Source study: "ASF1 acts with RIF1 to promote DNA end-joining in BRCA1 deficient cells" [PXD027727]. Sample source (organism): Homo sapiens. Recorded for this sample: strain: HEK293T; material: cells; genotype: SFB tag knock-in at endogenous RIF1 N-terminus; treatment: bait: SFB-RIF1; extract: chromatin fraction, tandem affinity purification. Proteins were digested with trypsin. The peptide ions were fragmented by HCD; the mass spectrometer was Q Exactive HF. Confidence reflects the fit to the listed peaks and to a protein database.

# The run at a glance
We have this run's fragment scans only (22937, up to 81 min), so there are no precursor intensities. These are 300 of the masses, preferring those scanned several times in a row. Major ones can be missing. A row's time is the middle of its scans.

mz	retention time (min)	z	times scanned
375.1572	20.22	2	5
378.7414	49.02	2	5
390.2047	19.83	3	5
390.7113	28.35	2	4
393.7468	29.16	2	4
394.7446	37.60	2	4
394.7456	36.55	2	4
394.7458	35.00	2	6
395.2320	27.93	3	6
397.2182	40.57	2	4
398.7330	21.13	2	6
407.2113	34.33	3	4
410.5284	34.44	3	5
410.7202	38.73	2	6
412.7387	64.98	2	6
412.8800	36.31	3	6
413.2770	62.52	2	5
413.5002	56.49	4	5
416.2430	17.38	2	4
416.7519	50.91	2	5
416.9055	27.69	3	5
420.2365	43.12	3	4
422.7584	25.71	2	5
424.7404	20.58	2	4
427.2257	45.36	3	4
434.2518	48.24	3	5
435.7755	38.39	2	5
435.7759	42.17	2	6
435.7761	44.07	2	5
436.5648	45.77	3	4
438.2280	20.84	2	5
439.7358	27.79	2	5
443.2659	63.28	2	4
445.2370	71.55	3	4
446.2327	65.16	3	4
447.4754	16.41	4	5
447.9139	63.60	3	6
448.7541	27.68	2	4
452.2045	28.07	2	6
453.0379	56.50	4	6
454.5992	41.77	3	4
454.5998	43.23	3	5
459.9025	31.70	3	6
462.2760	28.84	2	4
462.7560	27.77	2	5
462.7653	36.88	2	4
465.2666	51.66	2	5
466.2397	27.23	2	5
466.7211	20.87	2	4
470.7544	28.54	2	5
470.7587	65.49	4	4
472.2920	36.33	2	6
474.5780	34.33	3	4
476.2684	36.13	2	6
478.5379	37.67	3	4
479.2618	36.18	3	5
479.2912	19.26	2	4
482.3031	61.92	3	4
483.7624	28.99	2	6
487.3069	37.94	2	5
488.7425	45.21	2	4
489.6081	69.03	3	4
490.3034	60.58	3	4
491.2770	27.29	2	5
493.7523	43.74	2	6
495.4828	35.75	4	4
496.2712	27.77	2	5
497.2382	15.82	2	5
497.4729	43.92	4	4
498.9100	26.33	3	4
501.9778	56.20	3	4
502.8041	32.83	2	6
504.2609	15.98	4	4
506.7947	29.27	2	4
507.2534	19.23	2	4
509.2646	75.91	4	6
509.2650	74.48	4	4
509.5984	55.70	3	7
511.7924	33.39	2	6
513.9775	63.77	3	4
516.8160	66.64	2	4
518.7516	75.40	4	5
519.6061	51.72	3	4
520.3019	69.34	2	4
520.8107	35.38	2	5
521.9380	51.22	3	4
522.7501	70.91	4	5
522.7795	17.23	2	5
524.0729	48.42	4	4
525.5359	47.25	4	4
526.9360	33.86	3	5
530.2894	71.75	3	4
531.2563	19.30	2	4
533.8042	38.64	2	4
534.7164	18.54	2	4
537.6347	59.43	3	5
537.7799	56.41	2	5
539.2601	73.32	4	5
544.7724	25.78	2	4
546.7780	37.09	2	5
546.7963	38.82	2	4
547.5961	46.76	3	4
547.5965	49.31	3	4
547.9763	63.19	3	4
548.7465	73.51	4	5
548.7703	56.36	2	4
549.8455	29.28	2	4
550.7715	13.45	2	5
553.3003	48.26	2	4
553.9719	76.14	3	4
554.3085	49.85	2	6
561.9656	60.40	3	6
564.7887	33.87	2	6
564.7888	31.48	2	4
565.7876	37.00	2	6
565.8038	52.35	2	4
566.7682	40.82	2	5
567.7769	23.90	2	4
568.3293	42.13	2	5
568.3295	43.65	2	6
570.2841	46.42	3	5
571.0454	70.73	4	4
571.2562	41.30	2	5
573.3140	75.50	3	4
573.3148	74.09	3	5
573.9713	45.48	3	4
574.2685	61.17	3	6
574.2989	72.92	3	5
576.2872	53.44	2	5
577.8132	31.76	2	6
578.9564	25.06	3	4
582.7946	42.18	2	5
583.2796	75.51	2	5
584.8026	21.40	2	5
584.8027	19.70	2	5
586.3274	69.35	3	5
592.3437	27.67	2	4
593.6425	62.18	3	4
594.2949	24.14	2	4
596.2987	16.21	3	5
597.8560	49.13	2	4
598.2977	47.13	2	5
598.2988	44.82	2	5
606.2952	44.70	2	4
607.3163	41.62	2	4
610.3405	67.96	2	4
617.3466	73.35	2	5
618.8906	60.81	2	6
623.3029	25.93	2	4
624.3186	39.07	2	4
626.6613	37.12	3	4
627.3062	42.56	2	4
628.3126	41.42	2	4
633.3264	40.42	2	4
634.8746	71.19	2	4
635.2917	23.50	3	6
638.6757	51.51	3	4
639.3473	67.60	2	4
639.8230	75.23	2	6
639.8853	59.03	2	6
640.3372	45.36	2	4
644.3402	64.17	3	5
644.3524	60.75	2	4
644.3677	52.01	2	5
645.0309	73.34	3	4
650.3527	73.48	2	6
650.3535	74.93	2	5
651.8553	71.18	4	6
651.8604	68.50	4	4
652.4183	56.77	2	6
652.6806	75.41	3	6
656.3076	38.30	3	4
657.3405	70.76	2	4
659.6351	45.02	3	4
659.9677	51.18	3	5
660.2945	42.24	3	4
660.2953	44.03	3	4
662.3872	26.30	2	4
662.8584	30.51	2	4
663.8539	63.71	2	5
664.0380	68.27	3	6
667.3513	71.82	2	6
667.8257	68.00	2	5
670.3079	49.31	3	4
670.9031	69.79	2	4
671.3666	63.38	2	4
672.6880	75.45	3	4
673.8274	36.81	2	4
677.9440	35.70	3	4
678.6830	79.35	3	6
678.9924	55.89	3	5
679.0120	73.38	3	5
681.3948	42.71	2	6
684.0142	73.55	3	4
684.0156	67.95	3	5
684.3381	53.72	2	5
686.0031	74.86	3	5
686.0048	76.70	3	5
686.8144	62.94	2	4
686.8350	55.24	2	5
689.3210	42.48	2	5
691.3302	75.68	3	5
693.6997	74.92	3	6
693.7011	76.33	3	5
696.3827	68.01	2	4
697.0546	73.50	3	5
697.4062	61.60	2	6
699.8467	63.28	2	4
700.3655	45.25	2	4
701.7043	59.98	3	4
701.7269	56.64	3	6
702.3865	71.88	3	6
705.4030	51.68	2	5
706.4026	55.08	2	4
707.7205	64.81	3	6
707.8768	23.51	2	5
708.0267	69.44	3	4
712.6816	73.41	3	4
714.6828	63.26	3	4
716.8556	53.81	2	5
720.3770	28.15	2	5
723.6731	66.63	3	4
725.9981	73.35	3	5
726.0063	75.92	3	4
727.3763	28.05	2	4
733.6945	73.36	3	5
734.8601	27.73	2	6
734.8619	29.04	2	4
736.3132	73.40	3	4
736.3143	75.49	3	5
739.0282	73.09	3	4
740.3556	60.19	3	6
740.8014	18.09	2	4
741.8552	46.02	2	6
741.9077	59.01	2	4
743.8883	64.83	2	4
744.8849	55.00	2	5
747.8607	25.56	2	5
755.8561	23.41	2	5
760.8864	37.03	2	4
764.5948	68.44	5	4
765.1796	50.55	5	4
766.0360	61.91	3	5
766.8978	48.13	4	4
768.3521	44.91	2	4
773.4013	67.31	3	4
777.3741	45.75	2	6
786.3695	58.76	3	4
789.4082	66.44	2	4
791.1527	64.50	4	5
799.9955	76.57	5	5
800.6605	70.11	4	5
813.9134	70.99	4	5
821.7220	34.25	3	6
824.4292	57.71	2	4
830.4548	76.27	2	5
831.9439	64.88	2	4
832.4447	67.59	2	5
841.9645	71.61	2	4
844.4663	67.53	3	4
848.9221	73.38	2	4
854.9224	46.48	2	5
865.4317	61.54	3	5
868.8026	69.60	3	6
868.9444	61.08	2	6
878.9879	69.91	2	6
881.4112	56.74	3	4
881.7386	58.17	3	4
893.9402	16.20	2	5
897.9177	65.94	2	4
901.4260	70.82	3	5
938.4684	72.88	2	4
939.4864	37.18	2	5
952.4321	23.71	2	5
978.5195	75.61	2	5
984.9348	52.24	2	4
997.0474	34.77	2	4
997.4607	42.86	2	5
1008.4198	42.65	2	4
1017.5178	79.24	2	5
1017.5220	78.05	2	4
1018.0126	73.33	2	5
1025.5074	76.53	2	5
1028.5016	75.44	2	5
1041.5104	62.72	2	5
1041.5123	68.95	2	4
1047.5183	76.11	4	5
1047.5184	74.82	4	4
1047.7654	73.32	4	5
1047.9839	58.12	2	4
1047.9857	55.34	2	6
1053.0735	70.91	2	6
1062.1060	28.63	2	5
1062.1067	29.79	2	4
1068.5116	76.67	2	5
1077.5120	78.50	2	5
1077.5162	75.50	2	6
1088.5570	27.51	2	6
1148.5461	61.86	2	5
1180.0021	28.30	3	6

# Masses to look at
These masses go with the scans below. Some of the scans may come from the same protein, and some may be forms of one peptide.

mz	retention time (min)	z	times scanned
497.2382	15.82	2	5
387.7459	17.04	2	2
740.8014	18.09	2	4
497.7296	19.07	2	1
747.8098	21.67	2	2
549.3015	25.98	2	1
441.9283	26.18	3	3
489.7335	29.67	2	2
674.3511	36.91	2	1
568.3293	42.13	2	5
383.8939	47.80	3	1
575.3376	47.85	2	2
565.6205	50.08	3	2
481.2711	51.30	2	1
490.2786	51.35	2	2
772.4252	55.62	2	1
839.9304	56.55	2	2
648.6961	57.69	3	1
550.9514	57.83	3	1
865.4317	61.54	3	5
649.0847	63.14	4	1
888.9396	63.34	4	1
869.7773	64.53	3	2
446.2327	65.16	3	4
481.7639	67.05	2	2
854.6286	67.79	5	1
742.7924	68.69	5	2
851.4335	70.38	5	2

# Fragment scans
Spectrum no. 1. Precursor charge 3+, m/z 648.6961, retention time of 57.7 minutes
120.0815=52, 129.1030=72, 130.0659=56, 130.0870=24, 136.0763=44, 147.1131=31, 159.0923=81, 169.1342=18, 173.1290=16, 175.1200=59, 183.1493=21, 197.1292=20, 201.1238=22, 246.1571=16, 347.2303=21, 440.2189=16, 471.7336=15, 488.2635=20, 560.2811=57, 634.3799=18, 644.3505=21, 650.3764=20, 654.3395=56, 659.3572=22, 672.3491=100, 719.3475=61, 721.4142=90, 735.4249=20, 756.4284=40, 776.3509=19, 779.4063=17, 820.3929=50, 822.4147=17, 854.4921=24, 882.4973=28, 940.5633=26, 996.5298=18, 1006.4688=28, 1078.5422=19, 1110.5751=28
ID: RPFSPSPLNNISSTVTVK
Certainty: 99%
Interpreted peaks:
| m/z | ion |
|---|---|
| 120.0815 | Imm-F |
| 129.1030 | y1-H2O |
| 130.0870 | y1-NH3 |
| 147.1131 | y1 |
| 347.2303 | y3 |
| 488.2635 | b4 |
| 634.3799 | y6 |
| 644.3505 | a6 |
| 654.3395 | b6-H2O |
| 672.3491 | b6 |
| 721.4142 | y7 |
| 996.5298 | b9 |
| 1110.5751 | b10 |

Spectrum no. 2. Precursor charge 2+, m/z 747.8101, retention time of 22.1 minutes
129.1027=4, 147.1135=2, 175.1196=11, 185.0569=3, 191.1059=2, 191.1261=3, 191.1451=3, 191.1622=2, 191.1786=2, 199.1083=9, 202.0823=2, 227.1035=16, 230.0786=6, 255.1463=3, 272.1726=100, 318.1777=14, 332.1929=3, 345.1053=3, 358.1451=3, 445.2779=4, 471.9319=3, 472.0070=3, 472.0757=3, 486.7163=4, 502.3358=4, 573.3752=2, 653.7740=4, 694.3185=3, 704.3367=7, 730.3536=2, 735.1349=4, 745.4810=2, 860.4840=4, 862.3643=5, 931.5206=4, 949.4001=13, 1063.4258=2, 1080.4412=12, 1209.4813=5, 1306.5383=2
ID: TSPEMSNSNNDE[Methyl]R
Certainty: 90%
Interpreted peaks:
| m/z | ion |
|---|---|
| 175.1196 | y1 |
| 318.1777 | y2 |
| 358.1451 | int. PEM |
| 653.7740 | y11^2 |
| 862.3643 | y7 |
| 949.4001 | y8 |
| 1080.4412 | y9 |
| 1209.4813 | y10 |
| 1306.5383 | y11 |

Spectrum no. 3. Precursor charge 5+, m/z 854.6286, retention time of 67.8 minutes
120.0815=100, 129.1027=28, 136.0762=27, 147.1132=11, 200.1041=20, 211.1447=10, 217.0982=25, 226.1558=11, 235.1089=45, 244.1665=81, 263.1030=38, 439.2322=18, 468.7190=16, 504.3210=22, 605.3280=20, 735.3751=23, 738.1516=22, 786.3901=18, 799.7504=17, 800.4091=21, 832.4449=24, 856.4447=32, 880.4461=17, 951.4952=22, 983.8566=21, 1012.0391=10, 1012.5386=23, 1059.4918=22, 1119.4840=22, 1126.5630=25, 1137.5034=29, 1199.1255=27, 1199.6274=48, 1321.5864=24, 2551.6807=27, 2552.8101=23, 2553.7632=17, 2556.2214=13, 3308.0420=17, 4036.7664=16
ID: FDGSENRPFSPSPLNNISSTVTVKNNQETM[Oxidation]IKTDFLPK
Certainty: 90%
Interpreted peaks:
| m/z | ion |
|---|---|
| 120.0815 | Imm-F |
| 129.1027 | y1-H2O |
| 147.1132 | y1 |
| 211.1447 | int. PL |
| 226.1558 | y2-H2O |
| 235.1089 | a2 |
| 244.1665 | y2 |
| 263.1030 | b2 |
| 439.2322 | int. PLNN |
| 504.3210 | y4 |
| 605.3280 | y10^2 |
| 799.7504 | y21^3 |
| 1012.0391 | y17^2 |
| 1012.5386 | y27^3 |
| 1119.4840 | b10-H2O |
| 1137.5034 | b10 |
| 1199.1255 | y21^2 |
| 1199.6274 | y21^2 iso1 |
| 1321.5864 | b12 |

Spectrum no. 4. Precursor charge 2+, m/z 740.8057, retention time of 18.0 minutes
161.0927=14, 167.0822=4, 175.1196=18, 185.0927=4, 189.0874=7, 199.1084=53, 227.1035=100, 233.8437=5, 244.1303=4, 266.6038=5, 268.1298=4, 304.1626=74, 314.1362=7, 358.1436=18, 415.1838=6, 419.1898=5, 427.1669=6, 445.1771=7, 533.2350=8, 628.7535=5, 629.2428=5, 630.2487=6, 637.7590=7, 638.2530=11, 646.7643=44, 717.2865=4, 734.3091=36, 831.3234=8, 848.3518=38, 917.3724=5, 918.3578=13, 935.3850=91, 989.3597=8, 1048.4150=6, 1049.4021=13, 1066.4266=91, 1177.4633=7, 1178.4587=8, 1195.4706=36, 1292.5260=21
Relative to scan 2, the neutral mass is about 14.01 Da lighter. Recurring here: that scan's y1. Moved by the same mass: scan 2's y2 to 304.1626, y7 to 848.3518, y8 to 935.3850, y9 to 1066.4266, y10 to 1195.4706.
ID: TSPEMSNSNNDER
Certainty: 99%
Interpreted peaks:
| m/z | ion |
|---|---|
| 161.0927 | a2 |
| 167.0822 | int. SP-H2O |
| 175.1196 | y1 |
| 185.0927 | int. SP |
| 189.0874 | b2 |
| 199.1084 | int. PE-CO |
| 227.1035 | int. PE |
| 268.1298 | b3-H2O |
| 304.1626 | y2 |
| 314.1362 | int. SPE |
| 358.1436 | int. PEM |
| 415.1838 | b4 |
| 419.1898 | y3 |
| 445.1771 | int. SPEM |
| 533.2350 | y4 |
| 630.2487 | y5-NH3 |
| 637.7590 | y11-H2O^2 |
| 638.2530 | y11-NH3^2 |
| 646.7643 | y11^2 |
| 717.2865 | y6-NH3 |
| 734.3091 | y6 |
| 831.3234 | y7-NH3 |
| 848.3518 | y7 |
| 917.3724 | y8-H2O |
| 918.3578 | y8-NH3 |
| 935.3850 | y8 |
| 1048.4150 | y9-H2O |
| 1049.4021 | y9-NH3 |
| 1066.4266 | y9 |
| 1195.4706 | y10 |
| 1292.5260 | y11 |

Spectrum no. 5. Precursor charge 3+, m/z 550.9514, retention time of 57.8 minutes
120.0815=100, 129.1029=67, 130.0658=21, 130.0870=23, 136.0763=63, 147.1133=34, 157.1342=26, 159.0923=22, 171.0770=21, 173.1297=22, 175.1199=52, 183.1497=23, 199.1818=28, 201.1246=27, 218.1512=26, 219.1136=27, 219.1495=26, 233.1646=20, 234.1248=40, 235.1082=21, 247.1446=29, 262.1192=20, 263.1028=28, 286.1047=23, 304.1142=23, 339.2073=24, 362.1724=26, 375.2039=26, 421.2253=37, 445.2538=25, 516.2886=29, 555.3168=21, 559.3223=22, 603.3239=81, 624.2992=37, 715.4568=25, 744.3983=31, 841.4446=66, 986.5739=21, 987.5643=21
ID: STDFVFIPPEGKDAK
Certainty: 90%
Interpreted peaks:
| m/z | ion |
|---|---|
| 120.0815 | Imm-F |
| 129.1029 | y1-H2O |
| 130.0870 | y1-NH3 |
| 147.1133 | y1 |
| 171.0770 | b2-H2O |
| 201.1246 | y2-NH3 |
| 218.1512 | y2 |
| 286.1047 | b3-H2O |
| 304.1142 | b3 |
| 362.1724 | int. DFV |
| 421.2253 | y8^2 |
| 624.2992 | int. PPEGKD |
| 744.3983 | y7 |
| 841.4446 | y8 |
Apparently also in the isolation window: NFILDQTNVSAAAQR (3+, m/z 549.96): y1 175.1199, b2 262.1192, b3 375.2039, y4 445.2538, y5 516.2886, y6 603.3239

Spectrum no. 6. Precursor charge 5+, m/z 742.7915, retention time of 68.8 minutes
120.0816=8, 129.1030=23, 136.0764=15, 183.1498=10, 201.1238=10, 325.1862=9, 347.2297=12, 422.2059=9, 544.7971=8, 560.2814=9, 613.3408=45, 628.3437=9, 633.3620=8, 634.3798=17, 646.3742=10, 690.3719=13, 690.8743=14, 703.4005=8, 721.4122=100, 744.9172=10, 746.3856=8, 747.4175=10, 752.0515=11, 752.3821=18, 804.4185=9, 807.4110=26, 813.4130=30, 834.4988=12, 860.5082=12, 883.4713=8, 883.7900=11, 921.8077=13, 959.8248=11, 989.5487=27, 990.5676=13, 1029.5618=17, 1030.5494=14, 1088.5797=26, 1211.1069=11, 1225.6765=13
Against scan 1, this peptide measures about 1765.85 Da heavier. Recurring here: that scan's y3, y6 and y7.
ID: RQTFITLEKFDGSENRPFSPSPLNNISSTVTVK
Certainty: 90%
Interpreted peaks:
| m/z | ion |
|---|---|
| 120.0816 | Imm-F |
| 129.1030 | y1-H2O |
| 201.1238 | int. IS |
| 347.2297 | y3 |
| 628.3437 | y12-NH3^2 |
| 634.3798 | y6 |
| 646.3742 | b5 |
| 690.3719 | b11^2 |
| 690.8743 | b11^2 iso1 |
| 703.4005 | y7-H2O |
| 721.4122 | y7 |
| 747.4175 | b6 |
| 752.0515 | b19^3 |
| 752.3821 | b19^3 iso1 |
| 813.4130 | b21^3 |
| 834.4988 | y8 |
| 860.5082 | b7 |
| 883.4713 | b23^3 |
| 989.5487 | b8 |
| 1029.5618 | y19^2 |
| 1211.1069 | b21-NH3^2 |

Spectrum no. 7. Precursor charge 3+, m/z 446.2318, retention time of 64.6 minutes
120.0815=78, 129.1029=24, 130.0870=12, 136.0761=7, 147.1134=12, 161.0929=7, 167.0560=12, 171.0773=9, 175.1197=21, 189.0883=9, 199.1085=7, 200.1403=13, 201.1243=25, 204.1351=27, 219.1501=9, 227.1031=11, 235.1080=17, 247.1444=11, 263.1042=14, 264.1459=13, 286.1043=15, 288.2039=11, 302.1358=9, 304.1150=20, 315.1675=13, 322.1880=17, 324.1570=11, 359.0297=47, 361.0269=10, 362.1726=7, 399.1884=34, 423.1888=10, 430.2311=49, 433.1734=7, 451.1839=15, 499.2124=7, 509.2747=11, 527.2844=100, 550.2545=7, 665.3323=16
Compared with scan 5, the neutral mass is about 314.16 Da lighter. The peaks in common include scan 5's b3 and y1. Moved by the same mass, divided by the ion's charge: scan 5's y7 to 430.2311 (y4 here), y8 to 527.2844 (y5 here), y8^2 to 264.1459 (y5^2 here).
ID: STDFVFIPPEGK
Certainty: 99%
Interpreted peaks:
| m/z | ion |
|---|---|
| 120.0815 | Imm-F |
| 129.1029 | y1-H2O |
| 130.0870 | y1-NH3 |
| 147.1134 | y1 |
| 161.0929 | a2 |
| 171.0773 | b2-H2O |
| 189.0883 | b2 |
| 199.1085 | int. PE-CO |
| 204.1351 | y2 |
| 219.1501 | int. FV-CO |
| 227.1031 | int. PE |
| 235.1080 | int. DF-CO |
| 247.1444 | int. FV |
| 263.1042 | int. DF |
| 264.1459 | y5^2 |
| 286.1043 | b3-H2O |
| 304.1150 | b3 |
| 315.1675 | y3-H2O |
| 324.1570 | int. PPE |
| 362.1726 | int. DFV |
| 423.1888 | a4 |
| 430.2311 | y4 |
| 433.1734 | b4-H2O |
| 451.1839 | b4 |
| 509.2747 | y5-H2O |
| 527.2844 | y5 |
| 550.2545 | b5 |

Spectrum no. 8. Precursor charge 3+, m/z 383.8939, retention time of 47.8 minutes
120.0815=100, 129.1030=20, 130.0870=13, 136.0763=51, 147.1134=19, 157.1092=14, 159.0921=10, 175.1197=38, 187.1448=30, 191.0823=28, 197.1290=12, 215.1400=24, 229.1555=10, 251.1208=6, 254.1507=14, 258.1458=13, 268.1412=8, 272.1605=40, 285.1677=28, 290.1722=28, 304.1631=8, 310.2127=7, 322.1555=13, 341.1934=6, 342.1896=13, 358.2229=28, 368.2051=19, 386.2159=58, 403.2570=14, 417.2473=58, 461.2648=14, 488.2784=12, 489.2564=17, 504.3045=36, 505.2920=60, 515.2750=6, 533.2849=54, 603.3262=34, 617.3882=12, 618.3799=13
ID: RQTFITLE[Methyl]K
Certainty: 90%
Interpreted peaks:
| m/z | ion |
|---|---|
| 120.0815 | Imm-F |
| 129.1030 | y1-H2O |
| 130.0870 | y1-NH3 |
| 147.1134 | y1 |
| 187.1448 | int. IT-CO |
| 197.1290 | int. IT-H2O |
| 215.1400 | int. IT |
| 268.1412 | b2-NH3 |
| 272.1605 | y2-H2O |
| 285.1677 | b2 |
| 290.1722 | y2 |
| 358.2229 | a3 |
| 368.2051 | b3-H2O |
| 386.2159 | b3 |
| 403.2570 | y3 |
| 488.2784 | y8-H2O^2 |
| 504.3045 | y4 |
| 505.2920 | a4 |
| 515.2750 | b4-H2O |
| 533.2849 | b4 |
| 617.3882 | y5 |

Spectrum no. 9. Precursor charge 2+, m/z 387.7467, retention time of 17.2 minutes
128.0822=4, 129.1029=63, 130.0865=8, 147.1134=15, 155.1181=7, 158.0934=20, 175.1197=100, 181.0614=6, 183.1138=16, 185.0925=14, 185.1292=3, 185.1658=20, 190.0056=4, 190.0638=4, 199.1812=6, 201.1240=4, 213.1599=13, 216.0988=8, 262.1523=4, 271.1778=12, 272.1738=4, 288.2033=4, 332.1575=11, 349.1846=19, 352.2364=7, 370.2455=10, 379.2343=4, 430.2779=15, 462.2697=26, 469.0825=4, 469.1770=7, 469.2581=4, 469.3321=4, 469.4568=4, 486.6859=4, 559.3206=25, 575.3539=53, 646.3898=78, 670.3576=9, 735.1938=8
ID: KALISSR
Certainty: 99%
Interpreted peaks:
| m/z | ion |
|---|---|
| 158.0934 | y1-NH3 |
| 175.1197 | y1 |
| 183.1138 | b2-NH3 |
| 185.1292 | int. AL |
| 201.1240 | int. IS |
| 262.1523 | y2 |
| 332.1575 | y3-NH3 |
| 349.1846 | y3 |
| 379.2343 | parent-NH3^2 |
| 462.2697 | y4 |
| 575.3539 | y5 |
| 646.3898 | y6 |

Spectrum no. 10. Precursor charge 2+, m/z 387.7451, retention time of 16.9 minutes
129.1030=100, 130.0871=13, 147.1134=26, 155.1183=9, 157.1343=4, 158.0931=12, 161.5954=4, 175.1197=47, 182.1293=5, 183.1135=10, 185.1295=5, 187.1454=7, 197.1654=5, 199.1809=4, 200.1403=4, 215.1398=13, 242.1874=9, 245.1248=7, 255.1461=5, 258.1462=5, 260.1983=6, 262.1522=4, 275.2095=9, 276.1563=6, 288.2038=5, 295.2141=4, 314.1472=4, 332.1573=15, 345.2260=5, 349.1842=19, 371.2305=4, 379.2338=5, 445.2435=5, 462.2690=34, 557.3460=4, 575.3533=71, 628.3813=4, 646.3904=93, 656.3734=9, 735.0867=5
Same precursor as scan 9 and at about the same time. The peaks in common include scan 9's y1, y2, y3, y4, y5 and y6.
ID: KALISSR
Certainty: 99%
Interpreted peaks:
| m/z | ion |
|---|---|
| 157.1343 | int. AL-CO |
| 158.0931 | y1-NH3 |
| 175.1197 | y1 |
| 182.1293 | b2-H2O |
| 183.1135 | b2-NH3 |
| 185.1295 | int. AL |
| 200.1403 | b2 |
| 245.1248 | y2-NH3 |
| 262.1522 | y2 |
| 295.2141 | b3-H2O |
| 332.1573 | y3-NH3 |
| 349.1842 | y3 |
| 379.2338 | parent-NH3^2 |
| 445.2435 | y4-NH3 |
| 462.2690 | y4 |
| 557.3460 | y5-H2O |
| 575.3533 | y5 |
| 628.3813 | y6-H2O |
| 646.3904 | y6 |

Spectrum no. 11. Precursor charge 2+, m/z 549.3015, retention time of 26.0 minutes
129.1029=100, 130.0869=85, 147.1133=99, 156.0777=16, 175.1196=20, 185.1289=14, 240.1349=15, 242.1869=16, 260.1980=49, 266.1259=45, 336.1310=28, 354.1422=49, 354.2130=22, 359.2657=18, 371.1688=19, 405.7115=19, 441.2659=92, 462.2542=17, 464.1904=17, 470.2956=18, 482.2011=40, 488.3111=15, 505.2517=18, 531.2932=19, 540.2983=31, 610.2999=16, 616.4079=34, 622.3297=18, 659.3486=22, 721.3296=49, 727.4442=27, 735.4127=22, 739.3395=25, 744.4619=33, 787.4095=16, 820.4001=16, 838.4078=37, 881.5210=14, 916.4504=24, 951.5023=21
ID: TDHQKEVLK
Certainty: 99%
Interpreted peaks:
| m/z | ion |
|---|---|
| 129.1029 | y1-H2O |
| 130.0869 | y1-NH3 |
| 147.1133 | y1 |
| 242.1869 | y2-H2O |
| 260.1980 | y2 |
| 266.1259 | int. HQ |
| 336.1310 | b3-H2O |
| 354.1422 | b3 |
| 359.2657 | y3 |
| 441.2659 | y7^2 |
| 464.1904 | b4-H2O |
| 470.2956 | y4-H2O |
| 482.2011 | b4 |
| 488.3111 | y4 |
| 540.2983 | parent-H2O^2 |
| 610.2999 | b5 |
| 616.4079 | y5 |
| 721.3296 | b6-H2O |
| 727.4442 | y6-NH3 |
| 739.3395 | b6 |
| 744.4619 | y6 |
| 820.4001 | b7-H2O |
| 838.4078 | b7 |
| 881.5210 | y7 |
| 951.5023 | b8 |

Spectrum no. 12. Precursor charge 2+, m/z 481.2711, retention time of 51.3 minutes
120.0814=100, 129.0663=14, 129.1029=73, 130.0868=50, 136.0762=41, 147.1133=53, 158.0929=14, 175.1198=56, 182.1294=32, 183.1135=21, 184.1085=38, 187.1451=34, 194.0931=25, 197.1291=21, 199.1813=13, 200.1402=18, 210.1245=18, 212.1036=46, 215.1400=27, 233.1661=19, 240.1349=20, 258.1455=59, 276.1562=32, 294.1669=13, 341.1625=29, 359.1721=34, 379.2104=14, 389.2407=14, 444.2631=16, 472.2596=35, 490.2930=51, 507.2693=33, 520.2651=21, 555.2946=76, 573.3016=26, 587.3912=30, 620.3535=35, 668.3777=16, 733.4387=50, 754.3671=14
ID: QT[Dehydrated]FITLEK
Certainty: 90%
Interpreted peaks:
| m/z | ion |
|---|---|
| 120.0814 | Imm-F |
| 129.1029 | y1-H2O |
| 130.0868 | y1-NH3 |
| 147.1133 | y1 |
| 184.1085 | a2 |
| 187.1451 | int. IT-CO |
| 194.0931 | b2-H2O |
| 197.1291 | int. IT-H2O |
| 212.1036 | b2 |
| 215.1400 | int. IT |
| 258.1455 | y2-H2O |
| 276.1562 | y2 |
| 341.1625 | b3-H2O |
| 359.1721 | b3 |
| 389.2407 | y3 |
| 444.2631 | a4 |
| 472.2596 | b4 |
| 490.2930 | y4 |
| 555.2946 | b5-H2O |
| 573.3016 | b5 |
| 668.3777 | b6-H2O |

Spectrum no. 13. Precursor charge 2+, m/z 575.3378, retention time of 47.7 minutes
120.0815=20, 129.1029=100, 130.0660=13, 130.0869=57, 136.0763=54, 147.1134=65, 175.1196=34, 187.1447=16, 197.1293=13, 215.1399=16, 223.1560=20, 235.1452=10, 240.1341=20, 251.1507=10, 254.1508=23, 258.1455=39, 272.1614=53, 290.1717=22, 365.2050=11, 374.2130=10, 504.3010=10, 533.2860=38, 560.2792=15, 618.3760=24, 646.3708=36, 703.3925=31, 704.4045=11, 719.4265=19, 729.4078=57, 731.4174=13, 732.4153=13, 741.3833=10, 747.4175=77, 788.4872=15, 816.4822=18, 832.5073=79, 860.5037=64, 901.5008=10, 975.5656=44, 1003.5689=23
The same neutral mass as scan 8, at another charge and at about the same time. The peaks in common include scan 8's b4, y1, y2 and y4.
ID: RQTFITLE[Methyl]K
Certainty: 90%
Interpreted peaks:
| m/z | ion |
|---|---|
| 120.0815 | Imm-F |
| 129.1029 | y1-H2O |
| 130.0869 | y1-NH3 |
| 147.1134 | y1 |
| 187.1447 | int. IT-CO |
| 197.1293 | int. IT-H2O |
| 215.1399 | int. IT |
| 272.1614 | y2-H2O |
| 290.1717 | y2 |
| 365.2050 | b6-H2O^2 |
| 374.2130 | b6^2 |
| 504.3010 | y4 |
| 533.2860 | b4 |
| 618.3760 | a5 |
| 646.3708 | b5 |
| 719.4265 | a6 |
| 729.4078 | b6-H2O |
| 747.4175 | b6 |
| 832.5073 | a7 |
| 860.5037 | b7 |
| 975.5656 | a8 |
| 1003.5689 | b8 |

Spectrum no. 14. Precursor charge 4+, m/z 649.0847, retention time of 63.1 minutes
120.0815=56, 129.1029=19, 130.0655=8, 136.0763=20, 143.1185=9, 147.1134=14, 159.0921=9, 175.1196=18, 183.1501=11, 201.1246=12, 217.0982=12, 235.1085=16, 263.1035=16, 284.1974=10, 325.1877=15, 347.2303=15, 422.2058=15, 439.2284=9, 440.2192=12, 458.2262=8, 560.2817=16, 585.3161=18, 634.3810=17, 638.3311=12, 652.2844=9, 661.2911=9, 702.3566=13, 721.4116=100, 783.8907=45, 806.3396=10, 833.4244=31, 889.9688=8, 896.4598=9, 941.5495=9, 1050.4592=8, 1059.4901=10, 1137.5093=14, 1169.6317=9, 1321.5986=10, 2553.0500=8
Compared with scan 1, the neutral mass is about 649.24 Da heavier. The peaks in common include scan 1's y1, y3, y6 and y7. Moved by the same mass: that scan's b4 to 1137.5093 (b10 here), b6 to 1321.5986 (b12 here).
ID: FDGSENRPFSPSPLNNISSTVTVK
Certainty: 90%
Interpreted peaks:
| m/z | ion |
|---|---|
| 120.0815 | Imm-F |
| 129.1029 | y1-H2O |
| 147.1134 | y1 |
| 201.1246 | int. IS |
| 235.1085 | a2 |
| 263.1035 | b2 |
| 325.1877 | int. PLN |
| 347.2303 | y3 |
| 439.2284 | int. PLNN |
| 634.3810 | y6 |
| 652.2844 | b12-H2O^2 |
| 661.2911 | b12^2 |
| 721.4116 | y7 |
| 806.3396 | b7 |
| 1050.4592 | b9 |
| 1137.5093 | b10 |
| 1321.5986 | b12 |

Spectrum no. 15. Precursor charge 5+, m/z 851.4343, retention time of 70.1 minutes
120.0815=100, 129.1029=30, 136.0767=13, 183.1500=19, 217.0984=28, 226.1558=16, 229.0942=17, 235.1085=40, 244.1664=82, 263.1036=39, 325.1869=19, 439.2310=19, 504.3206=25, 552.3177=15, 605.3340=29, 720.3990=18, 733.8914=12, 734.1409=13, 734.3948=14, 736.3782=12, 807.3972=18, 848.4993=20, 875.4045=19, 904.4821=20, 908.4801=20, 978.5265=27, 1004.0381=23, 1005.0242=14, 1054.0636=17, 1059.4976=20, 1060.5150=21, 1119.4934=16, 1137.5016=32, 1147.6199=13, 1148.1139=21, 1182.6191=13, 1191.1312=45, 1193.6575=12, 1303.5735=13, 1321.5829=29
Compared with scan 3, the neutral mass is about 15.97 Da lighter. Recurring here: scan 3's b2, b10, b12, y2 and y4. Shifted by that mass, divided by the ion's charge: scan 3's y17^2 to 1004.0381, y21^2 to 1191.1312.
ID: FDGSENRPFSPSPLNNISSTVTVKNNQETMIKTDFLPK
Certainty: 90%
Interpreted peaks:
| m/z | ion |
|---|---|
| 120.0815 | Imm-F |
| 129.1029 | y1-H2O |
| 226.1558 | y2-H2O |
| 229.0942 | int. NN |
| 235.1085 | a2 |
| 244.1664 | y2 |
| 263.1036 | b2 |
| 325.1869 | int. PLN |
| 439.2310 | int. PLNN |
| 504.3206 | y4 |
| 552.3177 | int. PLNNI |
| 720.3990 | y6 |
| 848.4993 | y7 |
| 1004.0381 | y17^2 |
| 1119.4934 | b10-H2O |
| 1137.5016 | b10 |
| 1147.6199 | y20^2 |
| 1148.1139 | y20^2 iso1 |
| 1182.6191 | y21-NH3^2 |
| 1191.1312 | y21^2 |
| 1193.6575 | y10 |
| 1303.5735 | b12-H2O |
| 1321.5829 | b12 |

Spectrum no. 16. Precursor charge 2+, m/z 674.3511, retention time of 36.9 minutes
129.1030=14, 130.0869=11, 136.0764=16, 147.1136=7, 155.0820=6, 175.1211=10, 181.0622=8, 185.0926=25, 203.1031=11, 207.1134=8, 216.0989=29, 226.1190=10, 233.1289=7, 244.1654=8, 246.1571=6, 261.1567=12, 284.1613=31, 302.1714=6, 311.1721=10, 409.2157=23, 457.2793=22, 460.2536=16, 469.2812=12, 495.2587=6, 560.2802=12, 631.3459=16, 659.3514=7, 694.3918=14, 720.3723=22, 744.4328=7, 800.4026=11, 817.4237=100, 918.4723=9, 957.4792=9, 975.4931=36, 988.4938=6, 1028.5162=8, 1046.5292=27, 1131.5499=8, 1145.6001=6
ID: TTVAGTPPYPTSR
Certainty: 99%
Interpreted peaks:
| m/z | ion |
|---|---|
| 136.0764 | Imm-Y |
| 175.1211 | y1 |
| 185.0926 | b2-H2O |
| 203.1031 | b2 |
| 284.1613 | b3-H2O |
| 302.1714 | b3 |
| 409.2157 | y7^2 |
| 460.2536 | y4 |
| 720.3723 | y6 |
| 800.4026 | y7-NH3 |
| 817.4237 | y7 |
| 918.4723 | y8 |
| 957.4792 | y9-H2O |
| 975.4931 | y9 |
| 1028.5162 | y10-H2O |
| 1046.5292 | y10 |
| 1145.6001 | y11 |

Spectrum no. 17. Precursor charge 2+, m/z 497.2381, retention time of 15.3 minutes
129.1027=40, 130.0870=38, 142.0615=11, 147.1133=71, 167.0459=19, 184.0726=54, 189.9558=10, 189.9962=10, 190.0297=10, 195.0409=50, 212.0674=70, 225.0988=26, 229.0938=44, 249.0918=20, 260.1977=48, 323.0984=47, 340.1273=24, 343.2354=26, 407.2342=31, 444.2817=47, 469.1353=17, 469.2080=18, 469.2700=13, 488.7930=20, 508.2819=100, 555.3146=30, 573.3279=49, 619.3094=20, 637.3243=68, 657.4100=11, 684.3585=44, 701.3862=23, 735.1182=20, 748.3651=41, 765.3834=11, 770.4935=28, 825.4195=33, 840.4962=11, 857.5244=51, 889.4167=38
ID: NNQETM[Oxidation]IK
Certainty: 99%
Interpreted peaks:
| m/z | ion |
|---|---|
| 129.1027 | y1-H2O |
| 130.0870 | y1-NH3 |
| 147.1133 | y1 |
| 212.0674 | b2-NH3 |
| 229.0938 | b2 |
| 249.0918 | int. TM[Oxidation] |
| 260.1977 | y2 |
| 340.1273 | b3-NH3 |
| 343.2354 | y3-CH4SO |
| 407.2342 | y3 |
| 444.2817 | y4-CH4SO |
| 508.2819 | y4 |
| 573.3279 | y5-CH4SO |
| 619.3094 | y5-H2O |
| 637.3243 | y5 |
| 701.3862 | y6-CH4SO |
| 765.3834 | y6 |

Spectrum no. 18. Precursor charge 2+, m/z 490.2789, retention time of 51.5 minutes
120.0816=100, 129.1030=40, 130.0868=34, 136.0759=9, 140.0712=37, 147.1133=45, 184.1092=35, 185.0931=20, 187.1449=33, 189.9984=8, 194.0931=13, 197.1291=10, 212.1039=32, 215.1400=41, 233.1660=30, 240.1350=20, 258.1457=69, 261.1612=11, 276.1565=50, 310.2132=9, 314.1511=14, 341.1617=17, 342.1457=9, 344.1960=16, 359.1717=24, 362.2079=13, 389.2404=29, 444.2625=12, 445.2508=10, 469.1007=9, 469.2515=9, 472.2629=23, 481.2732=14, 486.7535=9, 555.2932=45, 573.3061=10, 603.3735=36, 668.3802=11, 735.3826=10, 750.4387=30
Compared with scan 12, this peptide measures about 18.02 Da heavier. Shared peaks include scan 12's y1, y2 and y3.
ID: QTFITLEK
Certainty: 99%
Interpreted peaks:
| m/z | ion |
|---|---|
| 120.0816 | Imm-F |
| 129.1030 | y1-H2O |
| 130.0868 | y1-NH3 |
| 147.1133 | y1 |
| 187.1449 | int. IT-CO |
| 197.1291 | int. IT-H2O |
| 212.1039 | b2-H2O |
| 215.1400 | int. IT |
| 233.1660 | int. FI-CO |
| 258.1457 | y2-H2O |
| 261.1612 | int. FI |
| 276.1565 | y2 |
| 344.1960 | int. TFI-H2O |
| 359.1717 | b3-H2O |
| 362.2079 | int. TFI |
| 389.2404 | y3 |
| 481.2732 | parent-H2O^2 |
| 573.3061 | b5-H2O |
| 603.3735 | y5 |
| 750.4387 | y6 |

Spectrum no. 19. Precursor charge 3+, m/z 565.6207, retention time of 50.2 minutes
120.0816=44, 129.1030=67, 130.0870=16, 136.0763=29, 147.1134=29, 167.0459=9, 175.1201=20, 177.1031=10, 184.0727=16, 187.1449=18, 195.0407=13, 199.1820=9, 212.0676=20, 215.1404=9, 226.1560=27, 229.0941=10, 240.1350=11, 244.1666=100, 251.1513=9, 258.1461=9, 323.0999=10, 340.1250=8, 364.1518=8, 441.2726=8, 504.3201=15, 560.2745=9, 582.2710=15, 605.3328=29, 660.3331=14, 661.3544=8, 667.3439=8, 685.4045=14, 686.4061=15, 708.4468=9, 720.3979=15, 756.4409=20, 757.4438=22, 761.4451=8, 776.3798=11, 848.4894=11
Compared with scan 3, this peptide measures about 2574.27 Da lighter. The peaks in common include scan 3's y1, y2, y4 and y10^2.
ID: NNQETM[Oxidation]IKTDFLPK
Certainty: 99%
Interpreted peaks:
| m/z | ion |
|---|---|
| 120.0816 | Imm-F |
| 129.1030 | y1-H2O |
| 130.0870 | y1-NH3 |
| 147.1134 | y1 |
| 212.0676 | b2-NH3 |
| 226.1560 | y2-H2O |
| 229.0941 | b2 |
| 244.1666 | y2 |
| 340.1250 | b3-NH3 |
| 364.1518 | int. TDF |
| 504.3201 | y4 |
| 605.3328 | y10^2 |
| 720.3979 | y6 |
| 848.4894 | y7 |

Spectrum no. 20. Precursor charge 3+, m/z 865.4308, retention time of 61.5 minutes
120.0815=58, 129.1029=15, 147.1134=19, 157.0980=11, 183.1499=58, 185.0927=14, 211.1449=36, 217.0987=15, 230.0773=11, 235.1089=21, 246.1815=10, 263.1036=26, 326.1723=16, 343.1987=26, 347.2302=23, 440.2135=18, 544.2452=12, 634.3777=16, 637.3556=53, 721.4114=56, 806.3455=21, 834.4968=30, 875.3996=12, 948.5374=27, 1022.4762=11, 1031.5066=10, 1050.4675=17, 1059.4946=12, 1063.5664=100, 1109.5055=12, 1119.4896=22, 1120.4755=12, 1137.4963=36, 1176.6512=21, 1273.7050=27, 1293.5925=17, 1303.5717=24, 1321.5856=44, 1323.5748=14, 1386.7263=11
Against scan 14, this peptide measures about 0.96 Da heavier. Shared peaks include scan 14's b7, b9, b10, b12, y1, y3, y6 and y7.
ID: FDGSENRPFSPSPLN[Deamidated]NISSTVTVK
Certainty: 95%
Next best: FDGSENRPFSPSPLNN[Deamidated]ISSTVTVK (prob. 5%)
The peaks do not settle the modification site.
Interpreted peaks (best match):
| m/z | ion |
|---|---|
| 120.0815 | Imm-F |
| 129.1029 | y1-H2O |
| 147.1134 | y1 |
| 157.0980 | int. SP-CO |
| 183.1499 | int. PL-CO |
| 185.0927 | int. SP |
| 211.1449 | int. PL |
| 230.0773 | int. N[Deamidated]N |
| 235.1089 | a2 |
| 246.1815 | y2 |
| 263.1036 | b2 |
| 326.1723 | int. PLN[Deamidated] |
| 347.2302 | y3 |
| 440.2135 | int. PLN[Deamidated]N |
| 634.3777 | y6 |
| 637.3556 | y12^2 |
| 721.4114 | y7 |
| 806.3455 | b7 |
| 834.4968 | y8 |
| 948.5374 | y9 |
| 1022.4762 | a9 |
| 1050.4675 | b9 |
| 1063.5664 | y10 |
| 1109.5055 | a10 |
| 1119.4896 | b10-H2O |
| 1120.4755 | b10-NH3 |
| 1137.4963 | b10 |
| 1176.6512 | y11 |
| 1273.7050 | y12 |
| 1293.5925 | a12 |
| 1303.5717 | b12-H2O |
| 1321.5856 | b12 |

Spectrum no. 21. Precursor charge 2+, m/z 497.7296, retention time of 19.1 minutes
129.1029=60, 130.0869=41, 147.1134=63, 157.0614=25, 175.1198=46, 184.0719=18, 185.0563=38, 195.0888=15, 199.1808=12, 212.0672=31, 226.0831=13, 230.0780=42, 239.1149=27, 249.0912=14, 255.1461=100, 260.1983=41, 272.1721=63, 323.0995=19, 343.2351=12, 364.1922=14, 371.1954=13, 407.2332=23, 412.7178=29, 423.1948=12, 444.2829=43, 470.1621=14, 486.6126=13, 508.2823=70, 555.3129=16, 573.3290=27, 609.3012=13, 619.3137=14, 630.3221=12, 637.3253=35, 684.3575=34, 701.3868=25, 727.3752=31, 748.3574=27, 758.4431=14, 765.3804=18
Compared with scan 17, this peptide measures about 0.98 Da heavier. Recurring here: that scan's y1, y2, y3, y4, y5 and y6. Moved by the same mass: scan 17's b2 to 230.0780.
ID: N[Deamidated]NQETM[Oxidation]IK
Certainty: 60%
Next best: NN[Deamidated]QETM[Oxidation]IK (prob. 40%)
The peaks do not settle the modification site.
Interpreted peaks (best match):
| m/z | ion |
|---|---|
| 129.1029 | y1-H2O |
| 130.0869 | y1-NH3 |
| 147.1134 | y1 |
| 212.0672 | b2-H2O |
| 230.0780 | b2 |
| 260.1983 | y2 |
| 343.2351 | y3-CH4SO |
| 407.2332 | y3 |
| 444.2829 | y4-CH4SO |
| 508.2823 | y4 |
| 573.3290 | y5-CH4SO |
| 619.3137 | y5-H2O |
| 637.3253 | y5 |
| 701.3868 | y6-CH4SO |
| 748.3574 | y6-NH3 |
| 765.3804 | y6 |

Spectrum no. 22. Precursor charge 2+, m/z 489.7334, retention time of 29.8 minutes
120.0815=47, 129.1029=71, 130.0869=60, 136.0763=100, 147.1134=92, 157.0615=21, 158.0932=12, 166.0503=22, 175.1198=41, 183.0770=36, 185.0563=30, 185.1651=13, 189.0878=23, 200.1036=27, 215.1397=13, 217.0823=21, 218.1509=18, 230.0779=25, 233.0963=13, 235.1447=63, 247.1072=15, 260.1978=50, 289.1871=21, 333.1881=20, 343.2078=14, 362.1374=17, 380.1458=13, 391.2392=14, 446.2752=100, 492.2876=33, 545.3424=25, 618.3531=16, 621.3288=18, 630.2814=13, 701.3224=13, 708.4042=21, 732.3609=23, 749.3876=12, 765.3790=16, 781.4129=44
ID: NN[Deamidated]QETMIK
Certainty: 75%
Next best: N[Deamidated]NQETMIK (prob. 25%)
The peaks do not settle the modification site.
Interpreted peaks (best match):
| m/z | ion |
|---|---|
| 129.1029 | y1-H2O |
| 130.0869 | y1-NH3 |
| 147.1134 | y1 |
| 230.0779 | b2 |
| 260.1978 | y2 |
| 362.1374 | int. ETM |
| 391.2392 | y3 |
| 492.2876 | y4 |
| 621.3288 | y5 |
| 732.3609 | y6-NH3 |
| 749.3876 | y6 |

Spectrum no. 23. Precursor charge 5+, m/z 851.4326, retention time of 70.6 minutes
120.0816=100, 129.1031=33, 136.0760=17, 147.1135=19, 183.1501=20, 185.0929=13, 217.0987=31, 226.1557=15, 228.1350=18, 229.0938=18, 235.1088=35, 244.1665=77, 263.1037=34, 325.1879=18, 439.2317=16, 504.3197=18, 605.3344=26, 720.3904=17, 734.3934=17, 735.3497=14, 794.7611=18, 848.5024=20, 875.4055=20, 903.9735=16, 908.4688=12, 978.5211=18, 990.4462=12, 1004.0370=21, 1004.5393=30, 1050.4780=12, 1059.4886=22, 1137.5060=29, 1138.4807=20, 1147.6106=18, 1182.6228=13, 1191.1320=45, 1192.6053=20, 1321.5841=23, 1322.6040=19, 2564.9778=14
The same precursor as scan 15. Shared peaks include scan 15's b10, b12, y2, y4, y6, y17^2, y20^2 and y21^2.
ID: FDGSENRPFSPSPLNNISSTVTVKNNQETMIKTDFLPK
Certainty: 90%
Interpreted peaks:
| m/z | ion |
|---|---|
| 120.0816 | Imm-F |
| 129.1031 | y1-H2O |
| 147.1135 | y1 |
| 185.0929 | int. SP |
| 226.1557 | y2-H2O |
| 228.1350 | int. LN |
| 229.0938 | int. NN |
| 235.1088 | a2 |
| 244.1665 | y2 |
| 263.1037 | b2 |
| 325.1879 | int. PLN |
| 439.2317 | int. PLNN |
| 504.3197 | y4 |
| 720.3904 | y6 |
| 903.9735 | y15^2 |
| 1004.0370 | y17^2 |
| 1004.5393 | y17^2 iso1 |
| 1050.4780 | b9 |
| 1137.5060 | b10 |
| 1147.6106 | y20^2 |
| 1182.6228 | y21-NH3^2 |
| 1191.1320 | y21^2 |
| 1321.5841 | b12 |

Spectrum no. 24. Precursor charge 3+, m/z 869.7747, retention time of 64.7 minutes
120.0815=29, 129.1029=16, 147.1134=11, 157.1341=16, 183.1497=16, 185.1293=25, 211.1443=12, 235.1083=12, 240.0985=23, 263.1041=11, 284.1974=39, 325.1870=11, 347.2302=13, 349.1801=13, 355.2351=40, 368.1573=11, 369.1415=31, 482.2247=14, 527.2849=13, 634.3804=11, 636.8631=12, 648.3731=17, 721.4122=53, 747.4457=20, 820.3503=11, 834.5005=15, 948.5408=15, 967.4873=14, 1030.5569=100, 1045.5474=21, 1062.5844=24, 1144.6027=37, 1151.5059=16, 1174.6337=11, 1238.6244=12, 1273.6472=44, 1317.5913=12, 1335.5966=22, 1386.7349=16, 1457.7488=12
Against scan 14, the neutral mass is about 13.99 Da heavier. The peaks in common include scan 14's b2, y1, y3, y6 and y7. Shifted by that mass: that scan's b12 to 1335.5966.
ID: FDGSE[Methyl]NRPFSPSPLNNISSTVTVK
Certainty: 65%
Next best: FDGSENR[Methyl]PFSPSPLNNISSTVTVK (prob. 20%); anything else (prob. 15%)
The peaks do not settle the modification site.
Interpreted peaks (best match):
| m/z | ion |
|---|---|
| 120.0815 | Imm-F |
| 129.1029 | y1-H2O |
| 147.1134 | y1 |
| 235.1083 | a2 |
| 263.1041 | b2 |
| 325.1870 | int. PLN |
| 347.2302 | y3 |
| 634.3804 | y6 |
| 636.8631 | y12^2 |
| 721.4122 | y7 |
| 834.5005 | y8 |
| 948.5408 | y9 |
| 1045.5474 | y10-NH3 |
| 1062.5844 | y10 |
| 1144.6027 | y21^2 |
| 1317.5913 | b12-H2O |
| 1335.5966 | b12 |

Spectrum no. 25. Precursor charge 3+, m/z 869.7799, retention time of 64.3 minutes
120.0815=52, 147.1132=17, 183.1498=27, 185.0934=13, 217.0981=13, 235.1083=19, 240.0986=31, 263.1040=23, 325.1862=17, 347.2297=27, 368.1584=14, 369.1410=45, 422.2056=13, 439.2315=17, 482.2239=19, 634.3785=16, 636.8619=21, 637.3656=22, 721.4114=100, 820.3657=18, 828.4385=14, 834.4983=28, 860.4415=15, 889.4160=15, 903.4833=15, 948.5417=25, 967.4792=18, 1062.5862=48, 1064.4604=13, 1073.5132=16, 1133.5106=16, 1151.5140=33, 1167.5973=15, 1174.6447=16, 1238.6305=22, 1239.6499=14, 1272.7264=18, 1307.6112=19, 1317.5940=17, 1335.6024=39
Compared with scan 14, the neutral mass is about 14.01 Da heavier. Shared peaks include scan 14's b2, y1, y3, y6 and y7. Shifted by that mass: that scan's b7 to 820.3657, b10 to 1151.5140, b12 to 1335.6024.
ID: FDGSE[Methyl]NRPFSPSPLNNISSTVTVK
Certainty: 65%
Next best: FDGSENR[Methyl]PFSPSPLNNISSTVTVK (prob. 20%); anything else (prob. 15%)
The peaks do not settle the modification site.
Interpreted peaks (best match):
| m/z | ion |
|---|---|
| 120.0815 | Imm-F |
| 147.1132 | y1 |
| 185.0934 | int. SP |
| 235.1083 | a2 |
| 263.1040 | b2 |
| 325.1862 | int. PLN |
| 347.2297 | y3 |
| 439.2315 | int. PLNN |
| 634.3785 | y6 |
| 636.8619 | y12^2 |
| 637.3656 | y12^2 iso1 |
| 721.4114 | y7 |
| 820.3657 | b7 |
| 834.4983 | y8 |
| 948.5417 | y9 |
| 1062.5862 | y10 |
| 1133.5106 | b10-H2O |
| 1151.5140 | b10 |
| 1272.7264 | y12 |
| 1307.6112 | a12 |
| 1317.5940 | b12-H2O |
| 1335.6024 | b12 |

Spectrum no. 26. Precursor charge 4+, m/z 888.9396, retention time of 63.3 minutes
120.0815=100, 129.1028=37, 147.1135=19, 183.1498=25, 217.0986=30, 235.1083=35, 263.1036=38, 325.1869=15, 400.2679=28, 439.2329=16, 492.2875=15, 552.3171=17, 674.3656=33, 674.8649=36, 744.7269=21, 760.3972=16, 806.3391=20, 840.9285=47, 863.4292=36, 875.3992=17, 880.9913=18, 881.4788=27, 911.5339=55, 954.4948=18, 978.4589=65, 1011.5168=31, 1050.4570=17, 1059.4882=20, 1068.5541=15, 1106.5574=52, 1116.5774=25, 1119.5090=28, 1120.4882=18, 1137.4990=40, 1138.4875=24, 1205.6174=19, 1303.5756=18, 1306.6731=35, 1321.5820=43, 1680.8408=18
Against scan 20, the neutral mass is about 958.46 Da heavier. Shared peaks include that scan's b2, b7, b9, b10, b12 and y1. Moved by the same mass, divided by the ion's charge: scan 20's y12^2 to 1116.5774 (y20^2 here).
ID: FDGSENRPFSPSPLNNISSTVTVKN[Deamidated]NQETMIK
Certainty: 80%
Next best: FDGSENRPFSPSPLNNISSTVTVKNN[Deamidated]QETMIK (prob. 5%)
The peaks do not settle the modification site.
Interpreted peaks (best match):
| m/z | ion |
|---|---|
| 120.0815 | Imm-F |
| 129.1028 | y1-H2O |
| 147.1135 | y1 |
| 235.1083 | a2 |
| 263.1036 | b2 |
| 325.1869 | int. PLN |
| 439.2329 | int. PLNN |
| 492.2875 | y4 |
| 552.3171 | int. PLNNI |
| 744.7269 | y20^3 |
| 806.3391 | b7 |
| 840.9285 | y15^2 |
| 863.4292 | y7 |
| 954.4948 | y17^2 |
| 978.4589 | y8 |
| 1011.5168 | y18^2 |
| 1050.4570 | b9 |
| 1106.5574 | y9 |
| 1116.5774 | y20^2 |
| 1120.4882 | b10-NH3 |
| 1137.4990 | b10 |
| 1205.6174 | y10 |
| 1303.5756 | b12-H2O |
| 1306.6731 | y11 |
| 1321.5820 | b12 |
| 1680.8408 | y15 |

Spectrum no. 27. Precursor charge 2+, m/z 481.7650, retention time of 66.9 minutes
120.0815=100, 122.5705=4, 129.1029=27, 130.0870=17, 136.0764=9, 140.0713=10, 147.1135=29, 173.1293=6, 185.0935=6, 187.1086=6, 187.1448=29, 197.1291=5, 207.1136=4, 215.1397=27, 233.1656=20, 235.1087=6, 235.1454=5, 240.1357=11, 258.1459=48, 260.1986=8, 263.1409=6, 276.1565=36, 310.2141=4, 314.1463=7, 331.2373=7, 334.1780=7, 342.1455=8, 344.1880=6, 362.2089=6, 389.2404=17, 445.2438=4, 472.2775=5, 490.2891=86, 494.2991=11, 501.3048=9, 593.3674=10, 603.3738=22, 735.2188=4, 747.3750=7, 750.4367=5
Against scan 18, this peptide measures about 17.03 Da lighter. The peaks in common include scan 18's y1, y2, y3, y5 and y6.
ID: [Gln->pyro-Glu]-QTFITLEK
Certainty: 99%
Interpreted peaks:
| m/z | ion |
|---|---|
| 120.0815 | Imm-F |
| 129.1029 | y1-H2O |
| 130.0870 | y1-NH3 |
| 147.1135 | y1 |
| 185.0935 | a2 |
| 187.1448 | int. IT-CO |
| 197.1291 | int. IT-H2O |
| 215.1397 | int. IT |
| 258.1459 | y2-H2O |
| 276.1565 | y2 |
| 342.1455 | b3-H2O |
| 362.2089 | int. TFI |
| 389.2404 | y3 |
| 472.2775 | y4-H2O |
| 490.2891 | y4 |
| 603.3738 | y5 |
| 750.4367 | y6 |
Apparently also in the isolation window: KTVTAMDVVYALK (3+, m/z 480.27): y2 260.1986, y3 331.2373, y4 494.2991, b5 501.3048, y5 593.3674, b7 747.3750

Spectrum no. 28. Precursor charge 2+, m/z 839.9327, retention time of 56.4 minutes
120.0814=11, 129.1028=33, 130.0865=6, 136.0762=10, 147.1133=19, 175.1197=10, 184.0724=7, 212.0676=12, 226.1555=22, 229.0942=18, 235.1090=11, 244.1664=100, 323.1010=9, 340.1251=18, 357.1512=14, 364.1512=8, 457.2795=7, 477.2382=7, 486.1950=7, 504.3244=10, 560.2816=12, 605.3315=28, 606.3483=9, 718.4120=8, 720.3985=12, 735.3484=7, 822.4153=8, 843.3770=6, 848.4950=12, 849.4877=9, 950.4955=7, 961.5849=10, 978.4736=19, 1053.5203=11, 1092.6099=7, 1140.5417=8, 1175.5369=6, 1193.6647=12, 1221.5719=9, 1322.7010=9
Compared with scan 19, the neutral mass is about 15.99 Da lighter. Shared peaks include scan 19's b2, y1, y2, y4, y6 and y7.
ID: NNQETMIKTDFLPK
Certainty: 99%
Interpreted peaks:
| m/z | ion |
|---|---|
| 120.0814 | Imm-F |
| 129.1028 | y1-H2O |
| 130.0865 | y1-NH3 |
| 147.1133 | y1 |
| 212.0676 | b2-NH3 |
| 226.1555 | y2-H2O |
| 229.0942 | b2 |
| 244.1664 | y2 |
| 340.1251 | b3-NH3 |
| 357.1512 | b3 |
| 364.1512 | int. TDF |
| 477.2382 | int. TDFL |
| 486.1950 | b4 |
| 504.3244 | y4 |
| 720.3985 | y6 |
| 848.4950 | y7 |
| 961.5849 | y8 |
| 1092.6099 | y9 |
| 1175.5369 | b10 |
| 1193.6647 | y10 |
| 1322.7010 | y11 |

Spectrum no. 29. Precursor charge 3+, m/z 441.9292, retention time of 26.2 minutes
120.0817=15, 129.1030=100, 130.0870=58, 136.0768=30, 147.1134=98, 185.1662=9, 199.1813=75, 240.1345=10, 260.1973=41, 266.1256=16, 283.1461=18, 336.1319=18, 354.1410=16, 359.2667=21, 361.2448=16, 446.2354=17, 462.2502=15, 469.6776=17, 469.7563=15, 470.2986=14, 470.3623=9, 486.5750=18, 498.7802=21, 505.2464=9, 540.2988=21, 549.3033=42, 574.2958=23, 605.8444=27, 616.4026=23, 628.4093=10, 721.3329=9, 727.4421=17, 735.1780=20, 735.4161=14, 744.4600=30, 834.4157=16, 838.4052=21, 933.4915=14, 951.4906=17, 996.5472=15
Against scan 11, the neutral mass is about 226.18 Da heavier. The peaks in common include scan 11's y1, y2, y3, y5 and y6.
ID: ILTDHQKEVLK
Certainty: 99%
Interpreted peaks:
| m/z | ion |
|---|---|
| 129.1030 | y1-H2O |
| 130.0870 | y1-NH3 |
| 147.1134 | y1 |
| 199.1813 | a2 |
| 260.1973 | y2 |
| 266.1256 | int. HQ |
| 336.1319 | int. TDH-H2O |
| 354.1410 | int. TDH |
| 359.2667 | y3 |
| 470.2986 | y4-H2O |
| 498.7802 | y8^2 |
| 540.2988 | y9-H2O^2 |
| 549.3033 | y9^2 |
| 605.8444 | y10^2 |
| 616.4026 | y5 |
| 727.4421 | y6-NH3 |
| 744.4600 | y6 |
| 996.5472 | y8 |

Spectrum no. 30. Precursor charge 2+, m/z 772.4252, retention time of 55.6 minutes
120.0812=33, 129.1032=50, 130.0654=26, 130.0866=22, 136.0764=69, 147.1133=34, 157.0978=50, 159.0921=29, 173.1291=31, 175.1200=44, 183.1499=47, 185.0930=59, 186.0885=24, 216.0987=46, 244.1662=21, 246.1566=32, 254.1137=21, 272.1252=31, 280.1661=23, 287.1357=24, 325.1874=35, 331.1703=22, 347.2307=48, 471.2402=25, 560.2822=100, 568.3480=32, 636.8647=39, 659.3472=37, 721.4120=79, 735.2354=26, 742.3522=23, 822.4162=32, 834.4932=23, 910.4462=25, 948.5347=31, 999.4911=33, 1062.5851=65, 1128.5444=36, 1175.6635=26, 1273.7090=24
Relative to scan 1, this peptide measures about 400.23 Da lighter. Recurring here: scan 1's y1, y3 and y7. Moved by the same mass: scan 1's b6 to 272.1252 (b3 here).
ID: SPSPLNNISSTVTVK
Certainty: 99%
Interpreted peaks:
| m/z | ion |
|---|---|
| 129.1032 | y1-H2O |
| 130.0866 | y1-NH3 |
| 147.1133 | y1 |
| 157.0978 | a2 |
| 185.0930 | b2 |
| 254.1137 | b3-H2O |
| 272.1252 | b3 |
| 325.1874 | int. PLN |
| 347.2307 | y3 |
| 636.8647 | y12^2 |
| 721.4120 | y7 |
| 834.4932 | y8 |
| 948.5347 | y9 |
| 1062.5851 | y10 |
| 1175.6635 | y11 |

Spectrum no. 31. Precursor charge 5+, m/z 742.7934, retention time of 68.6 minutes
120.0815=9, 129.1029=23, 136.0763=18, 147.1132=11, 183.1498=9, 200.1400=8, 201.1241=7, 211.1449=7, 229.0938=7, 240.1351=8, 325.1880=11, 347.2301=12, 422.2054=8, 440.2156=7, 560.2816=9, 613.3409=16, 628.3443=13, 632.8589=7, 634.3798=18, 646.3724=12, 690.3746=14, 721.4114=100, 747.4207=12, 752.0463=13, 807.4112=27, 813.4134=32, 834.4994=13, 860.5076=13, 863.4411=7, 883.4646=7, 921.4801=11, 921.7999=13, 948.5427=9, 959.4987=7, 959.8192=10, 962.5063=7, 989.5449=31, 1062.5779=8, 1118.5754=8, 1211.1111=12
The same precursor as scan 6 and at about the same time. Recurring here: that scan's b11^2, b19^3, b21^3, b23^3, y3, y6, y7 and y8.
ID: RQTFITLEKFDGSENRPFSPSPLNNISSTVTVK
Certainty: 90%
Interpreted peaks:
| m/z | ion |
|---|---|
| 120.0815 | Imm-F |
| 129.1029 | y1-H2O |
| 147.1132 | y1 |
| 183.1498 | int. PL-CO |
| 201.1241 | int. IS |
| 211.1449 | int. PL |
| 229.0938 | int. NN |
| 325.1880 | int. PLN |
| 347.2301 | y3 |
| 628.3443 | y12-NH3^2 |
| 632.8589 | b10^2 |
| 634.3798 | y6 |
| 646.3724 | b5 |
| 690.3746 | b11^2 |
| 721.4114 | y7 |
| 747.4207 | b6 |
| 752.0463 | b19^3 |
| 813.4134 | b21^3 |
| 834.4994 | y8 |
| 860.5076 | b7 |
| 883.4646 | b23^3 |
| 921.4801 | b24^3 |
| 948.5427 | y9 |
| 959.4987 | b25^3 |
| 989.5449 | b8 |
| 1062.5779 | y10 |
| 1118.5754 | b19-H2O^2 |
| 1211.1111 | b21-NH3^2 |

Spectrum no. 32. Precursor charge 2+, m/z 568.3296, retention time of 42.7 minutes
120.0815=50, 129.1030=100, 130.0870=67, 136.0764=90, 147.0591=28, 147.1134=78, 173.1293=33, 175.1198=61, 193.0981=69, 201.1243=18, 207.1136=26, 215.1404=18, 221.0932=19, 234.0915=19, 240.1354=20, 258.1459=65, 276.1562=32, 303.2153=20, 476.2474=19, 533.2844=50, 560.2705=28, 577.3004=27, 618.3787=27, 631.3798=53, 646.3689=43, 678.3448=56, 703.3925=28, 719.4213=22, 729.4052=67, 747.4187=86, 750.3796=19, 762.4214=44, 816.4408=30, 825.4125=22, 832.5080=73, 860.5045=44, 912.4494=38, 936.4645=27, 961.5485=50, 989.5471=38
Relative to scan 8, the neutral mass is about 14.02 Da lighter. Recurring here: scan 8's b4 and y1. Shifted by that mass: that scan's y2 to 276.1562.
ID: RQTFITLEK
Certainty: 99%
Interpreted peaks:
| m/z | ion |
|---|---|
| 120.0815 | Imm-F |
| 129.1030 | y1-H2O |
| 130.0870 | y1-NH3 |
| 147.1134 | y1 |
| 258.1459 | y2-H2O |
| 276.1562 | y2 |
| 533.2844 | b4 |
| 618.3787 | a5 |
| 646.3689 | b5 |
| 719.4213 | a6 |
| 729.4052 | b6-H2O |
| 747.4187 | b6 |
| 832.5080 | a7 |
| 860.5045 | b7 |
| 961.5485 | a8 |
| 989.5471 | b8 |

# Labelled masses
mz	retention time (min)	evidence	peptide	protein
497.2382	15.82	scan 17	NNQETM[Oxidation]IK	RIF1
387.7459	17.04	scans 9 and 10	KALISSR	RIF1
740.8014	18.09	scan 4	TSPEMSNSNNDER	RIF1
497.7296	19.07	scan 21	N[Deamidated]NQETM[Oxidation]IK (site uncertain)	RIF1
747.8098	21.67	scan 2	TSPEMSNSNNDE[Methyl]R	RIF1
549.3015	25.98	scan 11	TDHQKEVLK	RIF1
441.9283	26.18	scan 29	ILTDHQKEVLK	RIF1
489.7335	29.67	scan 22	NN[Deamidated]QETMIK (site uncertain)	RIF1
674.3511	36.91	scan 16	TTVAGTPPYPTSR	RIF1
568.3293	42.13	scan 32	RQTFITLEK	RIF1
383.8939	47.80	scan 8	RQTFITLE[Methyl]K	RIF1
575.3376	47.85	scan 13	RQTFITLE[Methyl]K	RIF1
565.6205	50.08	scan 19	NNQETM[Oxidation]IKTDFLPK	RIF1
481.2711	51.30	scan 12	QT[Dehydrated]FITLEK	RIF1
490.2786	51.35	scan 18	QTFITLEK	RIF1
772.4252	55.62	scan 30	SPSPLNNISSTVTVK	RIF1
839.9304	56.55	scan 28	NNQETMIKTDFLPK	RIF1
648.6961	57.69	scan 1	RPFSPSPLNNISSTVTVK	RIF1
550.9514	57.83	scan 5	STDFVFIPPEGKDAK	RIF1
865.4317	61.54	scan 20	FDGSENRPFSPSPLN[Deamidated]NISSTVTVK (site uncertain)	RIF1
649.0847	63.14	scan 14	FDGSENRPFSPSPLNNISSTVTVK	RIF1
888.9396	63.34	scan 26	FDGSENRPFSPSPLNNISSTVTVKN[Deamidated]NQETMIK (site uncertain)	RIF1
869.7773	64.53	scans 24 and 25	FDGSE[Methyl]NRPFSPSPLNNISSTVTVK (site uncertain)	RIF1
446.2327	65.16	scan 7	STDFVFIPPEGK	RIF1
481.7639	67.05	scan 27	[Gln->pyro-Glu]-QTFITLEK	RIF1
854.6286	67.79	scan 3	FDGSENRPFSPSPLNNISSTVTVKNNQETM[Oxidation]IKTDFLPK	RIF1
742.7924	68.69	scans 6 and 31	RQTFITLEKFDGSENRPFSPSPLNNISSTVTVK	RIF1
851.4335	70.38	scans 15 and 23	FDGSENRPFSPSPLNNISSTVTVKNNQETMIKTDFLPK	RIF1

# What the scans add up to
- Scans 1, 2, 3, 4, 5, 6, 7, 8, 9, 10, 11, 12, 13, 14, 15, 16, 17, 18, 19, 20, 21, 22, 23, 24, 25, 26, 27, 28, 29, 30, 31 and 32: 17 peptides of Telomere-associated protein RIF1 (RIF1, Q5UIP0). These scans cover residues 1046-1060, 1063-1073, 1161-1173, 1175-1181 and 1205-1264 of its 2472 residues.